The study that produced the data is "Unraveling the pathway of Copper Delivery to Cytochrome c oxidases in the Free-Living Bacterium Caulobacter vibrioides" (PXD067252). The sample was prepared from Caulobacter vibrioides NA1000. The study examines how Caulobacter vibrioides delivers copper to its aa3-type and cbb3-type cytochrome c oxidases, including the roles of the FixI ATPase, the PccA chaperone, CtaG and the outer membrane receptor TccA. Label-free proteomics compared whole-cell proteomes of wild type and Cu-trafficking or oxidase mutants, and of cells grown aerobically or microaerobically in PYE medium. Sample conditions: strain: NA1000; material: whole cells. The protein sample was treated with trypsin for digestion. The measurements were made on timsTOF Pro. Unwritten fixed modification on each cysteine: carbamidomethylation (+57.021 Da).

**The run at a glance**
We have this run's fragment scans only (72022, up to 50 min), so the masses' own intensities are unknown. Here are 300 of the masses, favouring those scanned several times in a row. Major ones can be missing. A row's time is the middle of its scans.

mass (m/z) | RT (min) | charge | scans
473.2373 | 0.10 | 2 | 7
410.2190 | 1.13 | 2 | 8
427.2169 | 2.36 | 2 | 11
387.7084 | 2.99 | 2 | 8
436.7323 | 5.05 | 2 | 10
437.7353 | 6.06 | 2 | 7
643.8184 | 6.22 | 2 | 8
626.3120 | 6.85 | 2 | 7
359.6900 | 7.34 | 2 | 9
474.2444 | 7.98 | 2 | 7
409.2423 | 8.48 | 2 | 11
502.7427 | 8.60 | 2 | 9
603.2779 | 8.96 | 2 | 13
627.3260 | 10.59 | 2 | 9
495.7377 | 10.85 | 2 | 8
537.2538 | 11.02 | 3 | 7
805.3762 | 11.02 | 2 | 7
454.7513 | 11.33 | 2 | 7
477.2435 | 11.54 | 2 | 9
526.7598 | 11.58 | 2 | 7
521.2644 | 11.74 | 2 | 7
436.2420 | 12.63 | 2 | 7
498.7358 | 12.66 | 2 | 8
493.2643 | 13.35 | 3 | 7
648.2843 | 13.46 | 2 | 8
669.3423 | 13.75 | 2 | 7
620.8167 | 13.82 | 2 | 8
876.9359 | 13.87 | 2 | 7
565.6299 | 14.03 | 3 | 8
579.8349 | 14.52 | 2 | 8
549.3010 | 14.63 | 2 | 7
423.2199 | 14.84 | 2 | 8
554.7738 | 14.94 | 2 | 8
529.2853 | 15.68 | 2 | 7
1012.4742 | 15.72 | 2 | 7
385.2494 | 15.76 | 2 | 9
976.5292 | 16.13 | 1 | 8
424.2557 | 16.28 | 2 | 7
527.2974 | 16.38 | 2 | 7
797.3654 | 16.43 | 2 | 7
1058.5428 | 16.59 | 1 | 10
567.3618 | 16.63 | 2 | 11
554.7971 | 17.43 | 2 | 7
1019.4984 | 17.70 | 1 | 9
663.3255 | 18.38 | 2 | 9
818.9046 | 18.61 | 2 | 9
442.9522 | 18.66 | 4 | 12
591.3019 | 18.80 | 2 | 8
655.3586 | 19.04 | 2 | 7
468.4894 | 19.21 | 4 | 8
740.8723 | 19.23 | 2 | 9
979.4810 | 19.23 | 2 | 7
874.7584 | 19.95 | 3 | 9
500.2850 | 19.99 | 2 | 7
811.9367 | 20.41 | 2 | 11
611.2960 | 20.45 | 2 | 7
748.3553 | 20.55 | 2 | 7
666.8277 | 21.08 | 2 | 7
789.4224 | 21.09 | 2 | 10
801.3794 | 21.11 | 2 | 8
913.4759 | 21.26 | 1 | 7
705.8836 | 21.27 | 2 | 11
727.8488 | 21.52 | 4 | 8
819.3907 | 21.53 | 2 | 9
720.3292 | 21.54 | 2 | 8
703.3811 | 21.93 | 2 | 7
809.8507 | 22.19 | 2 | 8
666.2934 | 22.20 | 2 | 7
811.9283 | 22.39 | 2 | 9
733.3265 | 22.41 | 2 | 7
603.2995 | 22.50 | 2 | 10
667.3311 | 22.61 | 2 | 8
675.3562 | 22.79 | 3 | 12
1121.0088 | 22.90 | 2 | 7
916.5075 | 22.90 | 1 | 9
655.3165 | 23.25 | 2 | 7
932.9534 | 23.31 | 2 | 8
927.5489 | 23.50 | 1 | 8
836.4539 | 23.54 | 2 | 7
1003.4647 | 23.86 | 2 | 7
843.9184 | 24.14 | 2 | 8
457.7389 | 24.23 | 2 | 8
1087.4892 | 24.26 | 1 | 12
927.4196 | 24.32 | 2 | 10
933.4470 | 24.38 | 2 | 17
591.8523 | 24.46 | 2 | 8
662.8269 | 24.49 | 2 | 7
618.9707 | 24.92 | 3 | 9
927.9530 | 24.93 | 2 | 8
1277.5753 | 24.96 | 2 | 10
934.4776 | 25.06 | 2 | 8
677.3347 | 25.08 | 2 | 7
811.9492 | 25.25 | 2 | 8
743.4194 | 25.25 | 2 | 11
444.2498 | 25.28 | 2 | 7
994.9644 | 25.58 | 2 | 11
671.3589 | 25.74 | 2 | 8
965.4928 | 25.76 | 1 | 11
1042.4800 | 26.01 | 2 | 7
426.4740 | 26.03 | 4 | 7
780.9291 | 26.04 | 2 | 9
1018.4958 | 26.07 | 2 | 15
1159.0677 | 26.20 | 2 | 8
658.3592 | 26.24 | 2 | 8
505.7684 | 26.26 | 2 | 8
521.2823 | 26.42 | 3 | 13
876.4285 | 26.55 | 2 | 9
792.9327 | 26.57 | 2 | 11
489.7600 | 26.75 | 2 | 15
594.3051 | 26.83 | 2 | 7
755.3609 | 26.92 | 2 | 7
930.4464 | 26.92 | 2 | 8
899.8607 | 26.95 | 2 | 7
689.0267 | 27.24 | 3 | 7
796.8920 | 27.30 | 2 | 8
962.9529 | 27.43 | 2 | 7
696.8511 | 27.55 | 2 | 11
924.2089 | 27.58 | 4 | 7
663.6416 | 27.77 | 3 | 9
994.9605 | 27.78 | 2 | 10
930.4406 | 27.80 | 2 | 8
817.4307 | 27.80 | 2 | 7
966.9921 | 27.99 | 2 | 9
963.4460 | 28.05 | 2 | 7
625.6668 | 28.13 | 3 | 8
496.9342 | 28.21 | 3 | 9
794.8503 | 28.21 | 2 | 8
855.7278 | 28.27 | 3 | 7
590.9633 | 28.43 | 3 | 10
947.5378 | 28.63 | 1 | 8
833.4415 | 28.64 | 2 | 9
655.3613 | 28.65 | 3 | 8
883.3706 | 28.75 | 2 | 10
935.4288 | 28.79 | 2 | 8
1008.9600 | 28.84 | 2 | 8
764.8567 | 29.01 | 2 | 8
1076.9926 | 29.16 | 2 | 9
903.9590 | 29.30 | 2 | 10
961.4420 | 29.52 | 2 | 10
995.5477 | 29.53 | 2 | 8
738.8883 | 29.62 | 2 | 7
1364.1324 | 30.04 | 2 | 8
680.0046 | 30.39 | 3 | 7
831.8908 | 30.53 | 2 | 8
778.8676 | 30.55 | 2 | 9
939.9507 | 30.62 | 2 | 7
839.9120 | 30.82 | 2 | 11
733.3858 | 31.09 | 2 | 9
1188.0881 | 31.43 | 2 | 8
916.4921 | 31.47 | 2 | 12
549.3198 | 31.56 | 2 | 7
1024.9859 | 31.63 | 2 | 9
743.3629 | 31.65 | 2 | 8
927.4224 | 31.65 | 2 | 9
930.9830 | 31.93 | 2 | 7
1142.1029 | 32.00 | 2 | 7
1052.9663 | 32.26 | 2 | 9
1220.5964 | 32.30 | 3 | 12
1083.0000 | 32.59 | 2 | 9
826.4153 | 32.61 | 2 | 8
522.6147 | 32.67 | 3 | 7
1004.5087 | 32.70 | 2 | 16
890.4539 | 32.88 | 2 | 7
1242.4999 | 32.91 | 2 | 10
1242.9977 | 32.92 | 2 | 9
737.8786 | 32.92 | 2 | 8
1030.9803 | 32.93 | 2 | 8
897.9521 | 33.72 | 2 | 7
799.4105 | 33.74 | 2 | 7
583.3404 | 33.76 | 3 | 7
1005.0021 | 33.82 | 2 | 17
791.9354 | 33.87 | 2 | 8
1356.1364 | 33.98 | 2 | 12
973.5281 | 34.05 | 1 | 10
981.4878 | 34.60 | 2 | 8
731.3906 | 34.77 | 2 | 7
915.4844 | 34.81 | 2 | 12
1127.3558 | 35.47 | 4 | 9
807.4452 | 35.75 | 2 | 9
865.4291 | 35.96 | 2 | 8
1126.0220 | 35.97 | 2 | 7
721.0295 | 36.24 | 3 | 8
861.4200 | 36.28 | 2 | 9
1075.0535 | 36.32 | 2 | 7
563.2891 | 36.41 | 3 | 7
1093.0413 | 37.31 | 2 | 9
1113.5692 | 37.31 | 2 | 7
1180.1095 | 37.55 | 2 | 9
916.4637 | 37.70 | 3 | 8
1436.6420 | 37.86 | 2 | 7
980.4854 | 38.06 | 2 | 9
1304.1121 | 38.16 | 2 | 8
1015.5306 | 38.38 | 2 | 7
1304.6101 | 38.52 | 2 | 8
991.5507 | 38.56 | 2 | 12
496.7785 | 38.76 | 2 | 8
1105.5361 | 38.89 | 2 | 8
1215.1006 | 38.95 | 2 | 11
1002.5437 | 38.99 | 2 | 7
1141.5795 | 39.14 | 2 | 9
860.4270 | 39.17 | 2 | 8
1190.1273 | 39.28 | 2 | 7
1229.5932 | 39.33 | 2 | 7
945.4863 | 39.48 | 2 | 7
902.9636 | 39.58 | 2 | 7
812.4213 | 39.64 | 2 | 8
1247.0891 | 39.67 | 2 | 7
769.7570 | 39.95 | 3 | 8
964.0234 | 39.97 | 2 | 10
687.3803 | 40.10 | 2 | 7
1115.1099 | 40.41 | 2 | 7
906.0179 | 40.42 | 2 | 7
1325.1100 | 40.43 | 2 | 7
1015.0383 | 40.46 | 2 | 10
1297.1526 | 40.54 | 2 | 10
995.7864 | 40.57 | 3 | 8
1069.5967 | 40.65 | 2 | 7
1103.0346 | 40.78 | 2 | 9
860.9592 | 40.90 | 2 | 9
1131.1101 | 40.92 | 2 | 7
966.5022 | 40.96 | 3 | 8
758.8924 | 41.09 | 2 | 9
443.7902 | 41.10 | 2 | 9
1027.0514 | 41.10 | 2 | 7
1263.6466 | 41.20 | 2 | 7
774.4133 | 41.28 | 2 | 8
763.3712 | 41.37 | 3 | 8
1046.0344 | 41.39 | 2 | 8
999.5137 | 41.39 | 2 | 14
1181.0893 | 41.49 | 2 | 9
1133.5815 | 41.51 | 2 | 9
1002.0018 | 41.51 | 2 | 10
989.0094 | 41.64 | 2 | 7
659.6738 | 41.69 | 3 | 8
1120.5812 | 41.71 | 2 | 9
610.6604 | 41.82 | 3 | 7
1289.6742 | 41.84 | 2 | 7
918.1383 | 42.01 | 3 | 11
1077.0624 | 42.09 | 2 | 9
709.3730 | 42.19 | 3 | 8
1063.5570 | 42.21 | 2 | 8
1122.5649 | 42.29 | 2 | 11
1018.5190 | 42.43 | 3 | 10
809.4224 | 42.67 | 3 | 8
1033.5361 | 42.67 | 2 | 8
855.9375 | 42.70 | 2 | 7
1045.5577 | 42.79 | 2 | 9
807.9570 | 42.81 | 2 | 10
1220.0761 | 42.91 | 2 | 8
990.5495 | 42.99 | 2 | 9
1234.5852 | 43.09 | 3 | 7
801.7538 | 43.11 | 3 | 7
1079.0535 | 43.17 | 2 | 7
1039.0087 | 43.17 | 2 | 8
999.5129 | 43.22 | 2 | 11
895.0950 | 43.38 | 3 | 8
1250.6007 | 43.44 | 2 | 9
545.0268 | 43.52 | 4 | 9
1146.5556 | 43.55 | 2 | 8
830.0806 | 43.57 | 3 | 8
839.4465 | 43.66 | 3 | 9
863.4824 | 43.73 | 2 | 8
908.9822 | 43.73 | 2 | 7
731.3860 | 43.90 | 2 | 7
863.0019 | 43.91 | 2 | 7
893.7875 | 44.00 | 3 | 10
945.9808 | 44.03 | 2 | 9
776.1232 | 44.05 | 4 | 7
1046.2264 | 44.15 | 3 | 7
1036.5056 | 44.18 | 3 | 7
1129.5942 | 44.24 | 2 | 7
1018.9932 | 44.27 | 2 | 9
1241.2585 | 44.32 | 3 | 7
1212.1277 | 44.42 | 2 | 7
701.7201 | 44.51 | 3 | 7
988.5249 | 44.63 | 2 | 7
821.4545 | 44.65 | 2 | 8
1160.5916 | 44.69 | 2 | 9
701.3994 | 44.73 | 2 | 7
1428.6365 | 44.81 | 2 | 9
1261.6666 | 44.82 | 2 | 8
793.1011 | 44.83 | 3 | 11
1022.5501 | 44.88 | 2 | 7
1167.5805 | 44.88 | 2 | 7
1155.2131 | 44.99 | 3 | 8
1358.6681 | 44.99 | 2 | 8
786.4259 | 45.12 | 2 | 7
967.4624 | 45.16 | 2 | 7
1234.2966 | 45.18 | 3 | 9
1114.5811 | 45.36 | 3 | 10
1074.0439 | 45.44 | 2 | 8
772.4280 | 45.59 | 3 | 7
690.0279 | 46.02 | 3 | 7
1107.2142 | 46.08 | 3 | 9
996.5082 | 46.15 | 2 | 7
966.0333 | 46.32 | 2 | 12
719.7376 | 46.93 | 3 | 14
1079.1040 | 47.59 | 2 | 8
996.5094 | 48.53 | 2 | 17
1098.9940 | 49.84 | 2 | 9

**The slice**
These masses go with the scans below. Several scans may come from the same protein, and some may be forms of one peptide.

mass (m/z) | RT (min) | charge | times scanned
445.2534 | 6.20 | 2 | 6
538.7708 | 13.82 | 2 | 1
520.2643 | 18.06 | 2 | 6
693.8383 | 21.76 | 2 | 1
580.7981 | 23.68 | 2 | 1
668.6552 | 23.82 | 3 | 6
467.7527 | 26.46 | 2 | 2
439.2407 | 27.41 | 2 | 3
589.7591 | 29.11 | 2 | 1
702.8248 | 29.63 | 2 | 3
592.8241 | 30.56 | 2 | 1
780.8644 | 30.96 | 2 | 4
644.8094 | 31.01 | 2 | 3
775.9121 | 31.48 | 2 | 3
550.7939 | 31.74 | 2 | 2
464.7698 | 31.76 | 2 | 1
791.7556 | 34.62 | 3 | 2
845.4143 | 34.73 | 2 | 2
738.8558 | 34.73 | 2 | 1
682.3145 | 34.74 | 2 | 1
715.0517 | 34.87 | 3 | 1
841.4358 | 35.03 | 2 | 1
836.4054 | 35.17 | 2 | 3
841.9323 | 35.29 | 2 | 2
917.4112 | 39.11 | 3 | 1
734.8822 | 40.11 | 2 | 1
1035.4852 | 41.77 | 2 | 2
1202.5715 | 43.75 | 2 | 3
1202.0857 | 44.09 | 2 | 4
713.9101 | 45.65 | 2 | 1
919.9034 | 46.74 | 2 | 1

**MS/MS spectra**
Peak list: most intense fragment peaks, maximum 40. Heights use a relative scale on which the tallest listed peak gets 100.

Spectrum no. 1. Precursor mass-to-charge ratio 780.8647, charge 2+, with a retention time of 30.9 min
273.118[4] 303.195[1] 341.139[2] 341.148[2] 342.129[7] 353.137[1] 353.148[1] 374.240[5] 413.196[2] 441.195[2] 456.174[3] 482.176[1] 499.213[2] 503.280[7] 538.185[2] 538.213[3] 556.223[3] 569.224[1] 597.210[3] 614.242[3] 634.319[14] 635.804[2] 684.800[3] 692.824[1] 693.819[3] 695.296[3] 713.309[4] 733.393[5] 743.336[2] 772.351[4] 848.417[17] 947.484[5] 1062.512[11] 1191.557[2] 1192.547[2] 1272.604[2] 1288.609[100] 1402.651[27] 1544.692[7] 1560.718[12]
Sequence: SANPEDVDVMEAGVK
Reliability: high, 99%
Ion assignments: 273.118 is b3, 341.148 is int. NPE, 342.129 is int. PED, 353.148 is b4-NH3, 374.240 is y4, 441.195 is int. PEDV, 456.174 is int. NPED, 499.213 is b5, 503.280 is y5, 556.223 is int. PEDVD, 597.210 is b6-NH3, 614.242 is b6, 634.319 is y6, 635.804 is y12-H2O^2+, 692.824 is y13-H2O^2+, 695.296 is b7-H2O, 713.309 is b7, 733.393 is y7, 772.351 is p-NH3^2+, 848.417 is y8, 947.484 is y9, 1062.512 is y10, 1191.557 is y11, 1288.609 is y12, 1402.651 is y13, 1560.718 is p

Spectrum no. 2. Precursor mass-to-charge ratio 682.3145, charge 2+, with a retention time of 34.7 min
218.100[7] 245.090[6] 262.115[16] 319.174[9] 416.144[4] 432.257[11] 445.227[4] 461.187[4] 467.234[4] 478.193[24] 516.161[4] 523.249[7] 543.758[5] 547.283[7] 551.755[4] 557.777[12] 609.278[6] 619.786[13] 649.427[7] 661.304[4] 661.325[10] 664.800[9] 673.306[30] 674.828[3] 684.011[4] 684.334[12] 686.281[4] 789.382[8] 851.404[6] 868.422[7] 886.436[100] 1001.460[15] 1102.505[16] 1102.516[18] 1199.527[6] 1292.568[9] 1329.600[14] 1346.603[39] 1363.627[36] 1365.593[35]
Sequence: FNTDPQNDLSGR
Reliability: high, 99%
Ion assignments: 245.090 is b2-NH3, 262.115 is b2, 319.174 is y3, 432.257 is y4, 478.193 is b4, 547.283 is y5, 551.755 is y10^2+, 661.325 is y6, 673.306 is p-H2O^2+, 686.281 is b6-NH3, 789.382 is y7, 868.422 is y8-H2O, 886.436 is y8, 1001.460 is y9, 1102.516 is y10, 1199.527 is y11-NH3, 1363.627 is p

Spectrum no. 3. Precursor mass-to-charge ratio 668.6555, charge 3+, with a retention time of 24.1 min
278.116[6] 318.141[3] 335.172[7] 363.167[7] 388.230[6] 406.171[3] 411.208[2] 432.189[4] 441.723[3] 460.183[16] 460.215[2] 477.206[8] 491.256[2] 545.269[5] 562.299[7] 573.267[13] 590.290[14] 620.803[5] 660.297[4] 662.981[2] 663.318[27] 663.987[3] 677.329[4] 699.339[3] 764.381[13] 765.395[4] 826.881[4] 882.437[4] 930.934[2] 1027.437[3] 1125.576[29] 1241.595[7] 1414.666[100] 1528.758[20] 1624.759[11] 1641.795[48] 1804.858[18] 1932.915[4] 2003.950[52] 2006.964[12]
Sequence: AGAYNLSSDSRPPNAN[Deamidated]GVGR
Reliability: fairly high, 90%
Close rivals: AGAYNLSSDSRPPN[Deamidated]ANGVGR, very low, 5%
Same sequence; the site is what is uncertain.
Ion assignments for the leading candidate: 278.116 is int. YN, 335.172 is a4, 363.167 is b4, 388.230 is y4, 406.171 is int. GAYN, 441.723 is y9^2+, 460.183 is b5-NH3, 477.206 is b5, 562.299 is a6, 573.267 is b6-NH3, 590.290 is b6, 620.803 is y12^2+, 660.297 is b7-NH3, 662.981 is p-NH3^3+, 677.329 is b7, 764.381 is y15^2+, 882.437 is y9, 1125.576 is y11, 1414.666 is y14, 1624.759 is y16-NH3, 1641.795 is y16, 1804.858 is y17, 1932.915 is y19, 2003.950 is p

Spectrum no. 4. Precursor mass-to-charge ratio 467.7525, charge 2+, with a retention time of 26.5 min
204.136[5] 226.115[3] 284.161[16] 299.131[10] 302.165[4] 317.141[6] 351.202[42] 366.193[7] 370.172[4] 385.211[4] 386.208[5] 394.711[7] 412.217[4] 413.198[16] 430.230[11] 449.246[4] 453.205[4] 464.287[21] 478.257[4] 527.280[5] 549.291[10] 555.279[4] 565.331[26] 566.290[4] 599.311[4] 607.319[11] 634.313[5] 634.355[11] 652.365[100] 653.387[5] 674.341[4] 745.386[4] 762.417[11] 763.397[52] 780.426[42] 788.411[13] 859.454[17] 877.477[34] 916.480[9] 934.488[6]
Sequence: GPQSTLFGK
Reliability: high, 99%
Ion assignments: 204.136 is y2, 351.202 is y3, 370.172 is b4, 430.230 is int. QSTL, 453.205 is b5-H2O, 464.287 is y4, 527.280 is int. PQSTL, 565.331 is y5, 566.290 is b6-H2O, 634.355 is y6-H2O, 652.365 is y6, 762.417 is y7-H2O, 763.397 is y7-NH3, 780.426 is y7, 877.477 is y8

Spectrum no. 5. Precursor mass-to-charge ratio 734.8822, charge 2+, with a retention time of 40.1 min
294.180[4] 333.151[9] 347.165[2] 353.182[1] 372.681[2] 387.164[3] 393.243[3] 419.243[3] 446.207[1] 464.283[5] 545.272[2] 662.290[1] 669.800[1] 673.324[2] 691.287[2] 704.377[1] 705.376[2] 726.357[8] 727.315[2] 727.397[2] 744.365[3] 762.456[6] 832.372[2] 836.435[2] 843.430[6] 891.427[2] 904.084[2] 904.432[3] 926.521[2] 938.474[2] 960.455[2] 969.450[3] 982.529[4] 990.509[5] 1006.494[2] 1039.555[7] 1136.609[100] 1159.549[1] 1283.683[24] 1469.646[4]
Sequence: ANFPGGYANLAVFK
Reliability: high, 99%
Ion assignments: 294.180 is y2, 333.151 is b3, 393.243 is y3, 464.283 is y4, 726.357 is p-NH3^2+, 762.456 is y7, 982.529 is y9, 1039.555 is y10, 1136.609 is y11, 1283.683 is y12

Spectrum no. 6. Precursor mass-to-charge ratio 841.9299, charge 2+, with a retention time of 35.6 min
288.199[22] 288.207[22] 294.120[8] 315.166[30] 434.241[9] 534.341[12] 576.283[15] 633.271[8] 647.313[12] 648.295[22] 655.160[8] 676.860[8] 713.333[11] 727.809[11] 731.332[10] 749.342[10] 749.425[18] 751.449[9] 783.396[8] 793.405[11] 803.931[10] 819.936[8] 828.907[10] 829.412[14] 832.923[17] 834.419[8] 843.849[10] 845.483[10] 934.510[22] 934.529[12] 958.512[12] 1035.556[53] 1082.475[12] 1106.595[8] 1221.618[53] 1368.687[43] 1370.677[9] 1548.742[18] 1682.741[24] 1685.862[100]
Sequence: VSQFN[Deamidated]ATGQTNFVIR
Reliability: high, 98%
Ion assignments: 288.199 is y2, 315.166 is b3, 534.341 is y4, 648.295 is b6, 731.332 is b7-H2O, 749.342 is b7, 749.425 is y6, 783.396 is y14-H2O^2+, 832.923 is p-H2O^2+, 934.510 is y8, 1035.556 is y9, 1106.595 is y10, 1221.618 is y11, 1368.687 is y12

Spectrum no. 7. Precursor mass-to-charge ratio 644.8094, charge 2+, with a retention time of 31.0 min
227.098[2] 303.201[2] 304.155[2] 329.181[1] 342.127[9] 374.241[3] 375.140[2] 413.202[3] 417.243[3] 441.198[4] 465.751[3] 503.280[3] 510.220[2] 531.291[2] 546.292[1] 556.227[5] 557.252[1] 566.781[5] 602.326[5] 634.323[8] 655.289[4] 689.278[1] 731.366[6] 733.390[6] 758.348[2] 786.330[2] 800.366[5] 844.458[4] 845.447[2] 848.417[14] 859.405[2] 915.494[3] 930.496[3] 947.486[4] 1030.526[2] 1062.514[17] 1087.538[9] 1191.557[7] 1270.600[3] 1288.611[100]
Relative to scan 1, this peptide measures about 272.11 Da lighter. Shared peaks include that scan's y4, y5, y6, y7, y8, y9, y10 and y11. Shifted by that mass: scan 1's b5 to 227.098 (b2 here), b6 to 342.127 (b3 here), b7 to 441.198 (b4 here).
Sequence: PEDVDVMEAGVK
Reliability: high, 99%
Ion assignments: 227.098 is b2, 303.201 is y3, 342.127 is b3, 374.241 is y4, 413.202 is a4, 441.198 is b4, 503.280 is y5, 556.227 is b5, 634.323 is y6, 655.289 is b6, 733.390 is y7, 786.330 is b7, 848.417 is y8, 947.486 is y9, 1062.514 is y10, 1191.557 is y11, 1288.611 is p

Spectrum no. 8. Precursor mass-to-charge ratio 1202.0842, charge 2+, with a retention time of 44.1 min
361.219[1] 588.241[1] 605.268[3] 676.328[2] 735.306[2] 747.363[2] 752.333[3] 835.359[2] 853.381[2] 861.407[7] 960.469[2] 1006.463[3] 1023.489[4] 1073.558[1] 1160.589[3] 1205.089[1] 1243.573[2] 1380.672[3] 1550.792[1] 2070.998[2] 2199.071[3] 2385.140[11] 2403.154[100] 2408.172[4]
Sequence: GFQSNAFTGLGYSLVNAGEESVR
Reliability: high, 99%
Ion assignments: 361.219 is y3, 588.241 is b6-NH3, 605.268 is b6, 676.328 is y6, 735.306 is b7-NH3, 747.363 is y7, 752.333 is b7, 853.381 is b8, 861.407 is y8, 960.469 is y9, 1006.463 is b10-NH3, 1023.489 is b10, 1073.558 is y10, 1160.589 is y11, 1243.573 is b12, 1380.672 is y13, 1550.792 is y15, 2070.998 is y20, 2199.071 is y21, 2403.154 is p

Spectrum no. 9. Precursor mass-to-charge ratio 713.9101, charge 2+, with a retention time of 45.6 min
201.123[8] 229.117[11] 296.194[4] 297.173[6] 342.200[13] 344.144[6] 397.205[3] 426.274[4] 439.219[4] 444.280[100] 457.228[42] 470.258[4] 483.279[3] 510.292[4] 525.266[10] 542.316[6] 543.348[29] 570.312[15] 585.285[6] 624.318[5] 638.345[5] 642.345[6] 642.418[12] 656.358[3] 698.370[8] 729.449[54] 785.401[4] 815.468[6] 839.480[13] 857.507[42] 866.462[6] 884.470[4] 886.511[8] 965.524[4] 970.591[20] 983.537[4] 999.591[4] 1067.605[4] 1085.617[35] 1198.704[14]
Sequence: DLIDLQSVVPSLK
Reliability: high, 99%
Ion assignments: 201.123 is a2, 229.117 is b2, 296.194 is int. VVP, 342.200 is b3, 426.274 is y4-H2O, 439.219 is b4-H2O, 444.280 is y4, 457.228 is b4, 470.258 is int. IDLQ, 542.316 is a5, 543.348 is y5, 570.312 is b5, 642.418 is y6, 698.370 is b6, 729.449 is y7, 785.401 is b7, 857.507 is y8, 866.462 is b8-H2O, 884.470 is b8, 965.524 is b9-H2O, 970.591 is y9, 983.537 is b9, 1067.605 is y10-H2O, 1085.617 is y10, 1198.704 is y11

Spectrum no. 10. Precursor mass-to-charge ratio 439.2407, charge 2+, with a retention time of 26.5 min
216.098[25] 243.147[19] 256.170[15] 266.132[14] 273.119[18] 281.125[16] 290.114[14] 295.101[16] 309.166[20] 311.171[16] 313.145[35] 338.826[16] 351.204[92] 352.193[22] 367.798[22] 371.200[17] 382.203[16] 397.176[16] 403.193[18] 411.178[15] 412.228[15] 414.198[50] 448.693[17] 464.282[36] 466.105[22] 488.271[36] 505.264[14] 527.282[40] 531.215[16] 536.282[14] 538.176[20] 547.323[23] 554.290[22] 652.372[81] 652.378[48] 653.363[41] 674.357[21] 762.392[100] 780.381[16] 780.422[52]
Relative to scan 4, this peptide measures about 57.02 Da lighter. Shared peaks include scan 4's y3, y4, y6 and y7. Moved by the same mass: that scan's b4 to 313.145 (b3 here).
Sequence: PQSTLFGK
Reliability: fairly high, 95%
Ion assignments: 216.098 is int. QS, 313.145 is b3, 351.204 is y3, 382.203 is y7-NH3^2+, 397.176 is b4-NH3, 414.198 is b4, 464.282 is y4, 527.282 is b5, 547.323 is y5-H2O, 652.372 is y6, 674.357 is b6, 780.422 is y7

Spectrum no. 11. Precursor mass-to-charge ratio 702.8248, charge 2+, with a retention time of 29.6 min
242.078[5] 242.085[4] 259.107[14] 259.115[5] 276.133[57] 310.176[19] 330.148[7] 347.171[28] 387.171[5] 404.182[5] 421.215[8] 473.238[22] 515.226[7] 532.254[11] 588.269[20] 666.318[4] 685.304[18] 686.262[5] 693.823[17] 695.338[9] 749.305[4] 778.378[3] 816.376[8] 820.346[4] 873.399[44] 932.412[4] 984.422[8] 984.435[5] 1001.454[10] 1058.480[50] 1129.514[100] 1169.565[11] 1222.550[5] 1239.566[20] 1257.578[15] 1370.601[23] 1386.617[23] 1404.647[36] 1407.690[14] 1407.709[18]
Sequence: FQAGQGIDDYYK
Reliability: high, 99%
Ion assignments: 259.107 is b2-NH3, 276.133 is b2, 310.176 is y2, 330.148 is b3-NH3, 347.171 is b3, 387.171 is b4-NH3, 473.238 is y3, 515.226 is b5-NH3, 532.254 is b5, 588.269 is y4, 686.262 is y5-NH3, 693.823 is p-H2O^2+, 816.376 is y6, 873.399 is y7, 932.412 is b9, 984.435 is y8-NH3, 1001.454 is y8, 1058.480 is y9, 1129.514 is y10, 1239.566 is y11-H2O, 1257.578 is y11, 1404.647 is p

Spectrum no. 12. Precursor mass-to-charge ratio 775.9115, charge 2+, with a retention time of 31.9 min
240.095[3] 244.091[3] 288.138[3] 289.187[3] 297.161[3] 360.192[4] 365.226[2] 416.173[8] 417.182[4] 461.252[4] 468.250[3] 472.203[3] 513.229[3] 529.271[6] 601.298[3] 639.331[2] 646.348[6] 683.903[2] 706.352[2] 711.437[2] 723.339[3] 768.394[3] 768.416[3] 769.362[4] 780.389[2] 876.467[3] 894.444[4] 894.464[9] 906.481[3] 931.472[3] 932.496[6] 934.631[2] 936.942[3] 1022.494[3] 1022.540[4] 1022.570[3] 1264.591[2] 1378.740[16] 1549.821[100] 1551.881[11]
Sequence: TANEIKTFTQEIR
Reliability: fairly high, 90%
Ion assignments: 416.173 is b4, 529.271 is b5, 646.348 is y5, 876.467 is y7-H2O, 894.464 is y7, 1022.570 is y8, 1378.740 is y11

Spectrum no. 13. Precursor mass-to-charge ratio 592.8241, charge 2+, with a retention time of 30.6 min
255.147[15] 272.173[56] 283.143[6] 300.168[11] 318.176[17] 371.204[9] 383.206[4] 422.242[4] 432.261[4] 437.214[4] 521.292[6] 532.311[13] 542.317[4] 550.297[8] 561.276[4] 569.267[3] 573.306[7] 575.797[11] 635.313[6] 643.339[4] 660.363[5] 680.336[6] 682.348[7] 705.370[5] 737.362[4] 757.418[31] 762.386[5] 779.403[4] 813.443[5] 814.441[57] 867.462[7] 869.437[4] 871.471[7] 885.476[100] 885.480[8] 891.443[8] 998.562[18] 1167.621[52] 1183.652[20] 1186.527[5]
Sequence: WLAGPQTINGK
Reliability: high, 99%
Ion assignments: 272.173 is a2, 300.168 is b2, 318.176 is y3, 371.204 is b3, 532.311 is y5, 643.339 is y6-NH3, 660.363 is y6, 737.362 is b7-NH3, 757.418 is y7, 814.441 is y8, 867.462 is b8, 885.480 is y9, 998.562 is y10

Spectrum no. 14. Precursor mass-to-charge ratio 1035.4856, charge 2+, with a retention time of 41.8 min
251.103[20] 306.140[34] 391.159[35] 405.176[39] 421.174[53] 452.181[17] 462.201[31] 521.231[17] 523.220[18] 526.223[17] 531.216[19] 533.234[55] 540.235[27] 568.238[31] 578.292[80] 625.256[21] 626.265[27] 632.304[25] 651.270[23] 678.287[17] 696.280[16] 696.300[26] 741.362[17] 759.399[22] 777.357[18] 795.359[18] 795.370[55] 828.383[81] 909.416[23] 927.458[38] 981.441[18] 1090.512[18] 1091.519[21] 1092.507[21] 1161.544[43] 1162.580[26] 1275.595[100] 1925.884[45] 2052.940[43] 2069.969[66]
Sequence: AAYDFGAVNAYVSYSTGWK
Reliability: high, 99%
Ion assignments: 251.103 is int. SY, 306.140 is b3, 391.159 is int. DFGA, 421.174 is b4, 568.238 is b5, 578.292 is y5, 625.256 is b6, 678.287 is b7-H2O, 696.300 is b7, 741.362 is y6, 777.357 is b8-H2O, 795.370 is b8, 828.383 is y7, 909.416 is b9, 927.458 is y8, 1090.512 is y9, 1091.519 is y9 M+1, 1161.544 is y10, 1275.595 is y11

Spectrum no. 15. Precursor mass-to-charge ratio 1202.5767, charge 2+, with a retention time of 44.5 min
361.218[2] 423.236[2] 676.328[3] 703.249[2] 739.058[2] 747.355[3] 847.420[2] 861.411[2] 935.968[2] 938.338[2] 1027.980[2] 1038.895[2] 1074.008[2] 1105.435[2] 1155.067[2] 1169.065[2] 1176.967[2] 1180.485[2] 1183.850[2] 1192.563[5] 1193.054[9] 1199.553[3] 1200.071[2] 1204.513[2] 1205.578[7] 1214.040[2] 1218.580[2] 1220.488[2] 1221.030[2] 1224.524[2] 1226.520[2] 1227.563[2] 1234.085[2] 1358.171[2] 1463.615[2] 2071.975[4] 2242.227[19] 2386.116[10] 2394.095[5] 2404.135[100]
Sequence: GFQSN[Deamidated]AFTGLGYSLVNAGEESVR
Reliability: very low, 30%
Close rivals: GFQSNAFTGLGYSLVNAGEESVR picked at isotope +1, very low, 5%; GFQSNAFTGLGYSLVN[Deamidated]AGEESVR, very low, 5%; GFQ[Deamidated]SNAFTGLGYSLVNAGEESVR, very low, 5%
Ion assignments for the leading candidate: 361.218 is y3, 676.328 is y6, 747.355 is y7, 861.411 is y8, 1027.980 is y20-NH3^2+, 2071.975 is y20, 2404.135 is p

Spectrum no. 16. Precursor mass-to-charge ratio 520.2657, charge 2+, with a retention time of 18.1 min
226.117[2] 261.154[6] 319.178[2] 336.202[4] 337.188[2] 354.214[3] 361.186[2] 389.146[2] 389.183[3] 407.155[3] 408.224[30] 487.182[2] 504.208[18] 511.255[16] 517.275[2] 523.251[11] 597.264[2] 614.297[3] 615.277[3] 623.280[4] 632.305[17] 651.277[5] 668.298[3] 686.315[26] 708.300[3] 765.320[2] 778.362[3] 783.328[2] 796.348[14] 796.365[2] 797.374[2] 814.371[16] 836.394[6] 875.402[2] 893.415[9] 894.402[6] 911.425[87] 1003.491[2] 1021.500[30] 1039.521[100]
Sequence: KPQYDFGGK
Reliability: high, 99%
Ion assignments: 226.117 is int. PQ, 261.154 is y3, 336.202 is b3-H2O, 337.188 is b3-NH3, 354.214 is b3, 389.183 is int. PQY, 407.155 is int. QYD, 408.224 is y4, 504.208 is int. PQYD, 511.255 is p-H2O^2+, 517.275 is b4, 523.251 is y5, 614.297 is b5-H2O, 615.277 is b5-NH3, 632.305 is b5, 651.277 is int. PQYDF, 668.298 is y6-H2O, 686.315 is y6, 708.300 is int. PQYDFG, 796.365 is y7-H2O, 814.371 is y7, 836.394 is b7, 875.402 is b8-H2O, 893.415 is b8, 894.402 is y8-NH3, 911.425 is y8, 1039.521 is p

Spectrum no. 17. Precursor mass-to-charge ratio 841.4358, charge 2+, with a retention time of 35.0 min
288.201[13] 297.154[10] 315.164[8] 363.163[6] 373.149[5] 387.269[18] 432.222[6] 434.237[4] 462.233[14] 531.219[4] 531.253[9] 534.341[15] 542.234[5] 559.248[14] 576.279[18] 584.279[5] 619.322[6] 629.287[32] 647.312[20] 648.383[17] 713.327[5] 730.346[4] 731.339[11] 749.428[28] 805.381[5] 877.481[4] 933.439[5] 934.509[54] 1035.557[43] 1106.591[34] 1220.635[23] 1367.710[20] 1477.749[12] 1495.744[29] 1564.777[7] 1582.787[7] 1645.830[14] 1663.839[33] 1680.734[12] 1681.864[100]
Against scan 6, this peptide measures about 0.99 Da lighter. The peaks in common include scan 6's b3, y2, y4, y6, y8, y9 and y10. Shifted by that mass: scan 6's b6 to 647.312, y11 to 1220.635, y12 to 1367.710.
Sequence: VSQFNATGQTNFVIR
Reliability: high, 99%
Ion assignments: 288.201 is y2, 297.154 is b3-H2O, 315.164 is b3, 363.163 is int. SQF, 387.269 is y3, 434.237 is a4, 462.233 is b4, 534.341 is y4, 559.248 is b5-NH3, 576.279 is b5, 619.322 is a6, 647.312 is b6, 648.383 is y5, 730.346 is b7-H2O, 731.339 is b7-NH3, 749.428 is y6, 805.381 is b8, 877.481 is y7, 933.439 is b9, 934.509 is y8, 1035.557 is y9, 1106.591 is y10, 1220.635 is y11, 1367.710 is y12, 1477.749 is y13-H2O, 1495.744 is y13, 1564.777 is y14-H2O, 1582.787 is y14, 1681.864 is p

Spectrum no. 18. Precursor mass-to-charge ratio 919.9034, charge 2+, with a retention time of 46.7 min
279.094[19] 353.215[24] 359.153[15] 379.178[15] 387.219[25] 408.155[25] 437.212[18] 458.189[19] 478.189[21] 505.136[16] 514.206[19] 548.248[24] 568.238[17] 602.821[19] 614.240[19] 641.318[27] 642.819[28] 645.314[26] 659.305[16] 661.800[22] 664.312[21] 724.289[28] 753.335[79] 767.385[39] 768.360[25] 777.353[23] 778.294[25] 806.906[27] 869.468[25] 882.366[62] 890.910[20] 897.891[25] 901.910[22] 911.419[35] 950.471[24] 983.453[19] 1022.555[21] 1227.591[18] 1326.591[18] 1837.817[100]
Sequence: YDSFTGAACVNYDTVR
Reliability: low, 60%
Ion assignments: 279.094 is b2, 614.240 is b5, 724.289 is b7-H2O, 1326.591 is y12

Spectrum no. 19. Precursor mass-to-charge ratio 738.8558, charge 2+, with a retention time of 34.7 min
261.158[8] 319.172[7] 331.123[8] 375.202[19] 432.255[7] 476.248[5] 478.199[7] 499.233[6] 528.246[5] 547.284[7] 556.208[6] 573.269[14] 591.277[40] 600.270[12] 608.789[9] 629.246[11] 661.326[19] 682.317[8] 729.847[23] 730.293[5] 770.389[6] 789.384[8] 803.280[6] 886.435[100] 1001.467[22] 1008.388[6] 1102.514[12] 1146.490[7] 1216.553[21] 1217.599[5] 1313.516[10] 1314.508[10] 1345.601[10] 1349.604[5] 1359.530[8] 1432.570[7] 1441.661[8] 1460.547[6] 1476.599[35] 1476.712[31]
Relative to scan 2, this peptide measures about 113.08 Da heavier. Shared peaks include scan 2's y3, y4, y5, y6, y7, y8, y9 and y10. Shifted by that mass: that scan's b2 to 375.202 (b3 here), b4 to 591.277 (b5 here).
Sequence: IFNTDPQNDLSGR
Reliability: high, 99%
Ion assignments: 261.158 is b2, 319.172 is y3, 331.123 is int. NTD, 375.202 is b3, 432.255 is y4, 476.248 is b4, 547.284 is y5, 573.269 is b5-H2O, 591.277 is b5, 600.270 is y11-NH3^2+, 608.789 is y11^2+, 661.326 is y6, 682.317 is y12^2+, 729.847 is p-H2O^2+, 789.384 is y7, 886.435 is y8, 1001.467 is y9, 1102.514 is y10, 1216.553 is y11, 1345.601 is y12-H2O, 1476.712 is p

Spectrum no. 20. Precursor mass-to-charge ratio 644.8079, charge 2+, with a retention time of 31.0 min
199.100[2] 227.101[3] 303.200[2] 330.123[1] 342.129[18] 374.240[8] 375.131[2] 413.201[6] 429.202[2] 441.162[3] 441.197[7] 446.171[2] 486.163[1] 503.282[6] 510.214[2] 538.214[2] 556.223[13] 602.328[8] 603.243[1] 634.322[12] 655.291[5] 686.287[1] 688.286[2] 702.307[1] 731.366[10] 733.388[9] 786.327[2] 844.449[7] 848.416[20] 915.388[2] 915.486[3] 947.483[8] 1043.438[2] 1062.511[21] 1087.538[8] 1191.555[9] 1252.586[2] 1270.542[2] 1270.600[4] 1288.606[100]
Same precursor as scan 7 and at about the same time. Shared peaks include scan 7's y4, y5, y6, y7, y8, y9, y10 and y11.
Sequence: PEDVDVMEAGVK
Reliability: high, 99%
Ion assignments: 227.101 is b2, 303.200 is y3, 342.129 is b3, 374.240 is y4, 413.201 is a4, 441.197 is b4, 503.282 is y5, 538.214 is b5-H2O, 556.223 is b5, 634.322 is y6, 655.291 is b6, 733.388 is y7, 786.327 is b7, 848.416 is y8, 947.483 is y9, 1043.438 is b10, 1062.511 is y10, 1191.555 is y11, 1288.606 is p

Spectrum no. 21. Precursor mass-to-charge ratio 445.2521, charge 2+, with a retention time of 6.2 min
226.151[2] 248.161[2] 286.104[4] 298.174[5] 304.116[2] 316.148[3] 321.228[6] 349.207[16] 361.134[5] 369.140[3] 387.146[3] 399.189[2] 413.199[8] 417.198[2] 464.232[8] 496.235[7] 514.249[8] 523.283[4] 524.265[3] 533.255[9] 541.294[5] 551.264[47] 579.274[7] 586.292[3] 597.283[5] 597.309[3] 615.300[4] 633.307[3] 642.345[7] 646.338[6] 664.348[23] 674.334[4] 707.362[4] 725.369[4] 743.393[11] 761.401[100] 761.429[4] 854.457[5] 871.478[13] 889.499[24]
Sequence: KPISDTTK
Reliability: high, 99%
Ion assignments: 226.151 is b2, 248.161 is y2, 298.174 is int. PIS, 316.148 is int. ISD, 321.228 is b3-H2O, 349.207 is y3, 413.199 is int. PISD, 417.198 is int. ISDT, 464.232 is y4, 514.249 is int. PISDT, 523.283 is b5-H2O, 524.265 is b5-NH3, 533.255 is y5-H2O, 541.294 is b5, 551.264 is y5, 642.345 is b6, 646.338 is y6-H2O, 664.348 is y6, 725.369 is b7-H2O, 743.393 is b7, 761.401 is y7, 889.499 is p

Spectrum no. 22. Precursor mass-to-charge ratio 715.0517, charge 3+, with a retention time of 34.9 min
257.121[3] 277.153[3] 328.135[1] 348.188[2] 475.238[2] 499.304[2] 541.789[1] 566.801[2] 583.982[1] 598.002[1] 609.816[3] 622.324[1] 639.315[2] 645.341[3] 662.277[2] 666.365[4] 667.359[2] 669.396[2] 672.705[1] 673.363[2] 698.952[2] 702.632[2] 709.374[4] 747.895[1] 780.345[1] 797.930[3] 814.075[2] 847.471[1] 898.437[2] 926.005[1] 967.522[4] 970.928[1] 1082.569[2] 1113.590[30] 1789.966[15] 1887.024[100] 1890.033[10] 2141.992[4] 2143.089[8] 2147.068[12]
Sequence: AGQPPVVYLHGGPGGSAVGGLPR
Reliability: fairly high, 90%
Ion assignments: 257.121 is b3, 277.153 is int. YL, 499.304 is y5, 609.816 is y14^2+, 666.365 is y15^2+, 669.396 is y7, 709.374 is p-NH3^3+, 747.895 is y16^2+, 967.522 is y11, 1789.966 is y19, 1887.024 is y20

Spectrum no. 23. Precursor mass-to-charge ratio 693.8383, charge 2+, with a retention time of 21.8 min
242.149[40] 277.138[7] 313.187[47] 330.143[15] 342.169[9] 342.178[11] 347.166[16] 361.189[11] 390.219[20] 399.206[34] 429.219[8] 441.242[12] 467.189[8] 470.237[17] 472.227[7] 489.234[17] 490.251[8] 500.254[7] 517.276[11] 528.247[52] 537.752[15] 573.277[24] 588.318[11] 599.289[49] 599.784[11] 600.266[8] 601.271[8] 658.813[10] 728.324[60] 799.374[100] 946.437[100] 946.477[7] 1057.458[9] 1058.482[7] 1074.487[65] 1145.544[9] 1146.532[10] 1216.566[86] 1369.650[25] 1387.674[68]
Sequence: AVAAQFAEAEHSR
Reliability: high, 99%
Ion assignments: 242.149 is b3, 313.187 is b4, 399.206 is y3, 441.242 is b5, 467.189 is int. EAEH, 528.247 is y4, 537.752 is y9^2+, 573.277 is y10^2+, 588.318 is b6, 599.289 is y5, 599.784 is y11-H2O^2+, 600.266 is y11-NH3^2+, 728.324 is y6, 799.374 is y7, 946.437 is y8, 1057.458 is y9-NH3, 1074.487 is y9, 1145.544 is y10, 1216.566 is y11

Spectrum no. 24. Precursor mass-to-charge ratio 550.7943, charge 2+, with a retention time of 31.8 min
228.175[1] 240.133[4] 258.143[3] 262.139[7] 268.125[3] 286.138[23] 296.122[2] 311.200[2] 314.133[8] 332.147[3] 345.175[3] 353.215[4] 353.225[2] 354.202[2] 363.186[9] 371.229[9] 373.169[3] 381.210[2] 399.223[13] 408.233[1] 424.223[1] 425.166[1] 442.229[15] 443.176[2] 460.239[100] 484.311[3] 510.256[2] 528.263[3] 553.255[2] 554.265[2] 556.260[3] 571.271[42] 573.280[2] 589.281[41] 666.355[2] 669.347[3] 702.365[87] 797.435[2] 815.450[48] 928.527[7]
Sequence: GDLLIEPTDK
Reliability: high, 99%
Ion assignments: 258.143 is a3, 262.139 is y2, 268.125 is b3-H2O, 286.138 is b3, 296.122 is int. PTD-H2O, 314.133 is int. PTD, 345.175 is y3-H2O, 363.186 is y3, 371.229 is a4, 381.210 is b4-H2O, 399.223 is b4, 442.229 is y4-H2O, 443.176 is int. EPTD, 460.239 is y4, 571.271 is y5-H2O, 589.281 is y5, 702.365 is y6, 797.435 is y7-H2O, 815.450 is y7, 928.527 is y8

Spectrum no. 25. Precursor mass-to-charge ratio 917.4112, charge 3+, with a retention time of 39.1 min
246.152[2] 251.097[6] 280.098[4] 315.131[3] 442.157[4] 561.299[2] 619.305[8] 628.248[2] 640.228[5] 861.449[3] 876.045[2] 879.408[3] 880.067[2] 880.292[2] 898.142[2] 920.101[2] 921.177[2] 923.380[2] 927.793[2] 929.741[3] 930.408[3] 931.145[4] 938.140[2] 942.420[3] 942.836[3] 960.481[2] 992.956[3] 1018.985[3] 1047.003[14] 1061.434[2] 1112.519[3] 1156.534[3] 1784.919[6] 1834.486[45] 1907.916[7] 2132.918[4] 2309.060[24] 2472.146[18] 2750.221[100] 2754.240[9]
Sequence: DYYSEGQFMTHLCKEEIPFEAR
Reliability: fairly high, 90%
Ion assignments: 246.152 is y2, 315.131 is int. EGQ, 442.157 is b3, 640.228 is b5-H2O, 861.449 is y7, 1047.003 is y17^2+, 1907.916 is y15, 2309.060 is y19, 2472.146 is y20, 2750.221 is p

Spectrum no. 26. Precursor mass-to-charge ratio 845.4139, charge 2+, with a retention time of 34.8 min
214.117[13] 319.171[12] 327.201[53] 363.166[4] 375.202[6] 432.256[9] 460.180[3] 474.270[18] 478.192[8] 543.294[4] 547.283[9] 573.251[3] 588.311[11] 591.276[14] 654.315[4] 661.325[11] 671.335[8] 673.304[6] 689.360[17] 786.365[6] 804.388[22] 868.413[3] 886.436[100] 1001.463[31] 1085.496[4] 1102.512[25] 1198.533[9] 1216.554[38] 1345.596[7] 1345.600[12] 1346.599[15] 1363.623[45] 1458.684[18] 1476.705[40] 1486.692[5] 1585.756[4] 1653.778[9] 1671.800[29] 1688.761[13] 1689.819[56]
Compared with scan 19, this peptide measures about 213.12 Da heavier. The peaks in common include that scan's y3, y4, y5, y6, y8, y9, y10 and y11. Shifted by that mass: scan 19's b2 to 474.270 (b4 here), b3 to 588.311 (b5 here), b4 to 689.360 (b6 here), b5 to 804.388 (b7 here).
Sequence: NVIFNTDPQNDLSGR
Reliability: high, 99%
Ion assignments: 214.117 is b2, 319.171 is y3, 327.201 is b3, 363.166 is int. FNT, 375.202 is int. IFN, 432.256 is y4, 474.270 is b4, 478.192 is int. FNTD, 547.283 is y5, 588.311 is b5, 661.325 is y6, 673.304 is y12-H2O^2+, 689.360 is b6, 804.388 is b7, 886.436 is y8, 1001.463 is y9, 1102.512 is y10, 1198.533 is y11-H2O, 1216.554 is y11, 1345.600 is y12-H2O, 1346.599 is y12-NH3, 1363.623 is y12, 1458.684 is b13, 1476.705 is y13, 1689.819 is p

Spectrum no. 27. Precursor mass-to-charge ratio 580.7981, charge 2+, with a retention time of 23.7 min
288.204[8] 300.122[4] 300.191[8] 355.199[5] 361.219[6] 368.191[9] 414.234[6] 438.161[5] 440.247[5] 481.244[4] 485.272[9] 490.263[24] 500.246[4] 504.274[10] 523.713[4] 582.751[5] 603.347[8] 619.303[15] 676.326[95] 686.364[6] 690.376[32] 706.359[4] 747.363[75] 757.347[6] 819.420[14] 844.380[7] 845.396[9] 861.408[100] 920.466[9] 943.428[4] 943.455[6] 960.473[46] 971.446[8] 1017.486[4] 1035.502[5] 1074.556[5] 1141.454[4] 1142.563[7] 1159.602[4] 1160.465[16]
Compared with scan 8, this peptide measures about 1242.57 Da lighter. The peaks in common include scan 8's y3, y6, y7, y8 and y9.
Sequence: SLVNAGEESVR
Reliability: high, 99%
Ion assignments: 300.191 is b3, 361.219 is y3, 414.234 is b4, 485.272 is b5, 490.263 is y4, 619.303 is y5, 676.326 is y6, 747.363 is y7, 844.380 is y8-NH3, 861.408 is y8, 943.455 is y9-NH3, 960.473 is y9

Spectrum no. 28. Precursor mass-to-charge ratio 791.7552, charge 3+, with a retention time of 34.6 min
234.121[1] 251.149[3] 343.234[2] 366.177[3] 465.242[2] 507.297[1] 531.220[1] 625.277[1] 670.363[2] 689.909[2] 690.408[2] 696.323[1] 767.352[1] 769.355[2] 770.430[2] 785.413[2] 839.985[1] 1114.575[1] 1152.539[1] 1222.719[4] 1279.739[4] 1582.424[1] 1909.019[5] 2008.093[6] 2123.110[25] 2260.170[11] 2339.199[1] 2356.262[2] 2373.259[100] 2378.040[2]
Sequence: IHDVCAAIDVGPINKVEQAPVK
Reliability: high, 99%
Ion assignments: 251.149 is b2, 343.234 is y3, 366.177 is b3, 465.242 is b4, 625.277 is b5, 689.909 is y13^2+, 690.408 is y13^2+ M+1, 696.323 is b6, 767.352 is b7, 770.430 is y7, 1222.719 is y11, 1279.739 is y12, 1909.019 is y18, 2008.093 is y19, 2123.110 is y20, 2260.170 is y21, 2373.259 is p

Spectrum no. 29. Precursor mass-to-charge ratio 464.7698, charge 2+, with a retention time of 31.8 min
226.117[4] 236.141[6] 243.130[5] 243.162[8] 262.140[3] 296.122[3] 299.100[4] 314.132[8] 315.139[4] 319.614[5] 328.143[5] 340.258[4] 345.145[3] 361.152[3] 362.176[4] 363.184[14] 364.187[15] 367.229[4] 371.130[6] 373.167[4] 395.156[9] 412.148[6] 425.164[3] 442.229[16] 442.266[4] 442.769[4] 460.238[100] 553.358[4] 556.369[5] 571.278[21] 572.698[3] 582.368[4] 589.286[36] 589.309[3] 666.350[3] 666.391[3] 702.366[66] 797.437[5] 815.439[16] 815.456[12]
Relative to scan 24, this peptide measures about 172.05 Da lighter. Shared peaks include scan 24's y2, y3, y4, y5, y6 and y7.
Sequence: LLIEPTDK
Reliability: high, 99%
Ion assignments: 262.140 is y2, 296.122 is int. PTD-H2O, 314.132 is int. PTD, 340.258 is b3, 363.184 is y3, 442.229 is y4-H2O, 460.238 is y4, 571.278 is y5-H2O, 589.286 is y5, 702.366 is y6, 797.437 is y7-H2O, 815.456 is y7

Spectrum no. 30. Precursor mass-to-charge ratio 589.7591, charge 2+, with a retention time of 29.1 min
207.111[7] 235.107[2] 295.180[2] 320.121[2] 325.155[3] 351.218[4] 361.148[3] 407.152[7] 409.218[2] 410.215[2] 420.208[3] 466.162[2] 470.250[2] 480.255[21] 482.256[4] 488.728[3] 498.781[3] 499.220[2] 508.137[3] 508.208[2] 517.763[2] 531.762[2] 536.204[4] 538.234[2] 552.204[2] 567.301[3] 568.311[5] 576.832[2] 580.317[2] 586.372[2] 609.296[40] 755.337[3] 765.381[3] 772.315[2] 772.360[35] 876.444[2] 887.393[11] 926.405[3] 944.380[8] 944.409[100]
Sequence: SFGDYEAYAR
Reliability: high, 99%
Ion assignments: 207.111 is a2, 235.107 is b2, 320.121 is int. FGD, 407.152 is b4, 409.218 is y3, 480.255 is y4, 552.204 is b5-H2O, 609.296 is y5, 755.337 is y6-NH3, 772.360 is y6, 887.393 is y7, 926.405 is y8-H2O, 944.409 is y8

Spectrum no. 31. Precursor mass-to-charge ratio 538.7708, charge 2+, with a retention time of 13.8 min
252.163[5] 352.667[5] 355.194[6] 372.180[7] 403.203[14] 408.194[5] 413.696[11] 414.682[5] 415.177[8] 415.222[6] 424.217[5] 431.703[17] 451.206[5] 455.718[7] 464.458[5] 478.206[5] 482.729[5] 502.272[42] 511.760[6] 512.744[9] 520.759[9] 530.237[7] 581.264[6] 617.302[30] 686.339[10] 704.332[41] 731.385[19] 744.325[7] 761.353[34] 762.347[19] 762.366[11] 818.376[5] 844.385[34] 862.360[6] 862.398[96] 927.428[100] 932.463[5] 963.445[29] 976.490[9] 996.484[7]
Sequence: LTTGSDVNNR
Reliability: high, 99%
Ion assignments: 352.667 is y6^2+, 355.194 is b4-H2O, 403.203 is y3, 431.703 is y8^2+, 502.272 is y4, 617.302 is y5, 704.332 is y6, 744.325 is y7-NH3, 761.353 is y7, 844.385 is y8-H2O, 862.398 is y8, 963.445 is y9

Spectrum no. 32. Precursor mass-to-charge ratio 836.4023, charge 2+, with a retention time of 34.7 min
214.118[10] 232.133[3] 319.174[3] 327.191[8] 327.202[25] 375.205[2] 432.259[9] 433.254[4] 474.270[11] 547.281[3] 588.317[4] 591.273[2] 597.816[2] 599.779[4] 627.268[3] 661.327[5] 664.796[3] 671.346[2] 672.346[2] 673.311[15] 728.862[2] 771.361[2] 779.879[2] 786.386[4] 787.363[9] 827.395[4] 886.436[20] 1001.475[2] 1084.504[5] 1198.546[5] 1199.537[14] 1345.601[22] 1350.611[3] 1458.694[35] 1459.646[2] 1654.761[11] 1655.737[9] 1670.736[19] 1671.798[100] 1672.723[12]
Relative to scan 26, the neutral mass is about 18.02 Da lighter. Recurring here: scan 26's b4, b5, y3, y4, y5, y6, y8 and y9. Moved by the same mass: that scan's b6 to 671.346, y10 to 1084.504, y11 to 1198.546, y12 to 1345.601, y13 to 1458.694.
Sequence: NVIFNT[Dehydrated]DPQNDLSGR
Reliability: medium, 80%
Close rivals: NVIFNTD[Dehydrated]PQNDLSGR, very low, 10%
Same sequence; the site is what is uncertain.
Ion assignments for the leading candidate: 214.118 is b2, 319.174 is y3, 327.202 is b3, 375.205 is int. IFN, 432.259 is y4, 474.270 is b4, 547.281 is y5, 588.317 is b5, 591.273 is y11-NH3^2+, 599.779 is y11^2+, 661.327 is y6, 664.796 is y12-NH3^2+, 671.346 is b6, 673.311 is y12^2+, 771.361 is y7-H2O, 786.386 is b7, 827.395 is p-H2O^2+, 886.436 is y8, 1001.475 is y9, 1084.504 is y10, 1198.546 is y11, 1345.601 is y12, 1458.694 is y13

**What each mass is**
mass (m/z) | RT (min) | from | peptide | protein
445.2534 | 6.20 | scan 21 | KPISDTTK | TonB-dependent receptor (A0A0H3C705)
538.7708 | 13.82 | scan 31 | LTTGSDVNNR | TonB-dependent receptor (A0A0H3C705)
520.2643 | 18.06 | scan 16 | KPQYDFGGK | TonB-dependent receptor (A0A0H3C705)
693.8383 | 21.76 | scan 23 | AVAAQFAEAEHSR | corC
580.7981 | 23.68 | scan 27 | SLVNAGEESVR | TonB-dependent receptor (A0A0H3C705)
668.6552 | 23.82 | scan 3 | AGAYNLSSDSRPPNAN[Deamidated]GVGR (site uncertain) | TonB-dependent receptor (A0A0H3C705)
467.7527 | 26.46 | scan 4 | GPQSTLFGK | TonB-dependent receptor (A0A0H3C705)
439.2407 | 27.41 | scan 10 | PQSTLFGK | TonB-dependent receptor (A0A0H3C705)
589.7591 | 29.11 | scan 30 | SFGDYEAYAR | TonB-dependent receptor (A0A0H3C705)
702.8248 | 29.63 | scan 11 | FQAGQGIDDYYK | TonB-dependent receptor (A0A0H3C705)
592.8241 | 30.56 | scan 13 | WLAGPQTINGK | Proline iminopeptidase (A0A0H3C4C7)
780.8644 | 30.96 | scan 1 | SANPEDVDVMEAGVK | TonB-dependent receptor (A0A0H3C705)
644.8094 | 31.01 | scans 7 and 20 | PEDVDVMEAGVK | TonB-dependent receptor (A0A0H3C705)
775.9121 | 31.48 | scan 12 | TANEIKTFTQEIR | TonB-dependent receptor (A0A0H3C705)
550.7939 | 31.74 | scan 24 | GDLLIEPTDK | TonB-dependent receptor (A0A0H3C705)
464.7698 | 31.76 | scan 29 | LLIEPTDK | TonB-dependent receptor (A0A0H3C705)
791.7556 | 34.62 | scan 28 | IHDVCAAIDVGPINKVEQAPVK | Proline iminopeptidase (A0A0H3C4C7)
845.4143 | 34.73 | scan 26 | NVIFNTDPQNDLSGR | TonB-dependent receptor (A0A0H3C705)
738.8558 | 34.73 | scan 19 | IFNTDPQNDLSGR | TonB-dependent receptor (A0A0H3C705)
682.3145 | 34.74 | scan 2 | FNTDPQNDLSGR | TonB-dependent receptor (A0A0H3C705)
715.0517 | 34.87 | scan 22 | AGQPPVVYLHGGPGGSAVGGLPR | Proline iminopeptidase (A0A0H3C4C7)
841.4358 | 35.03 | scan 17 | VSQFNATGQTNFVIR | TonB-dependent receptor (A0A0H3C705)
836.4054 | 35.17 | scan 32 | NVIFNT[Dehydrated]DPQNDLSGR (site uncertain) | TonB-dependent receptor (A0A0H3C705)
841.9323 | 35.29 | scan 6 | VSQFN[Deamidated]ATGQTNFVIR | TonB-dependent receptor (A0A0H3C705)
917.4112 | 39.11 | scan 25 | DYYSEGQFMTHLCKEEIPFEAR | Proline iminopeptidase (A0A0H3C4C7)
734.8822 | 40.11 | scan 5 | ANFPGGYANLAVFK | TonB-dependent receptor (A0A0H3C705)
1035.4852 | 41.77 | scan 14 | AAYDFGAVNAYVSYSTGWK | TonB-dependent receptor (A0A0H3C705)
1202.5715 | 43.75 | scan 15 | GFQSN[Deamidated]AFTGLGYSLVNAGEESVR (only a guess) | TonB-dependent receptor (A0A0H3C705), if the peptide is right
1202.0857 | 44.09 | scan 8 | GFQSNAFTGLGYSLVNAGEESVR | TonB-dependent receptor (A0A0H3C705)
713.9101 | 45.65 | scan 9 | DLIDLQSVVPSLK | TonB-dependent receptor (A0A0H3C705)
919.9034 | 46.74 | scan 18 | YDSFTGAACVNYDTVR (uncertain) | TonB-dependent receptor (A0A0H3C705), if the peptide is right

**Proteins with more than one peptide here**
- Scans 1, 2, 3, 4, 5, 6, 7, 8, 9, 10, 11, 12, 14, 16, 17, 19, 20, 21, 24, 26, 27, 29, 30, 31 and 32: 22 peptides of TonB-dependent receptor (CCNA_01042, A0A0H3C705). These scans cover residues 68-95, 140-148, 161-169, 212-221, 228-237, 274-281, 286-300, 344-356, 444-455, 562-629, 634-656 and 736-745 of its 831 residues. Scans 15 and 18 may belong here too.
- Scans 13, 22, 25 and 28: 4 peptides of Proline iminopeptidase (CCNA_00357, A0A0H3C4C7). These scans cover residues 79-101, 273-283, 328-349 and 372-393 of its 475 residues.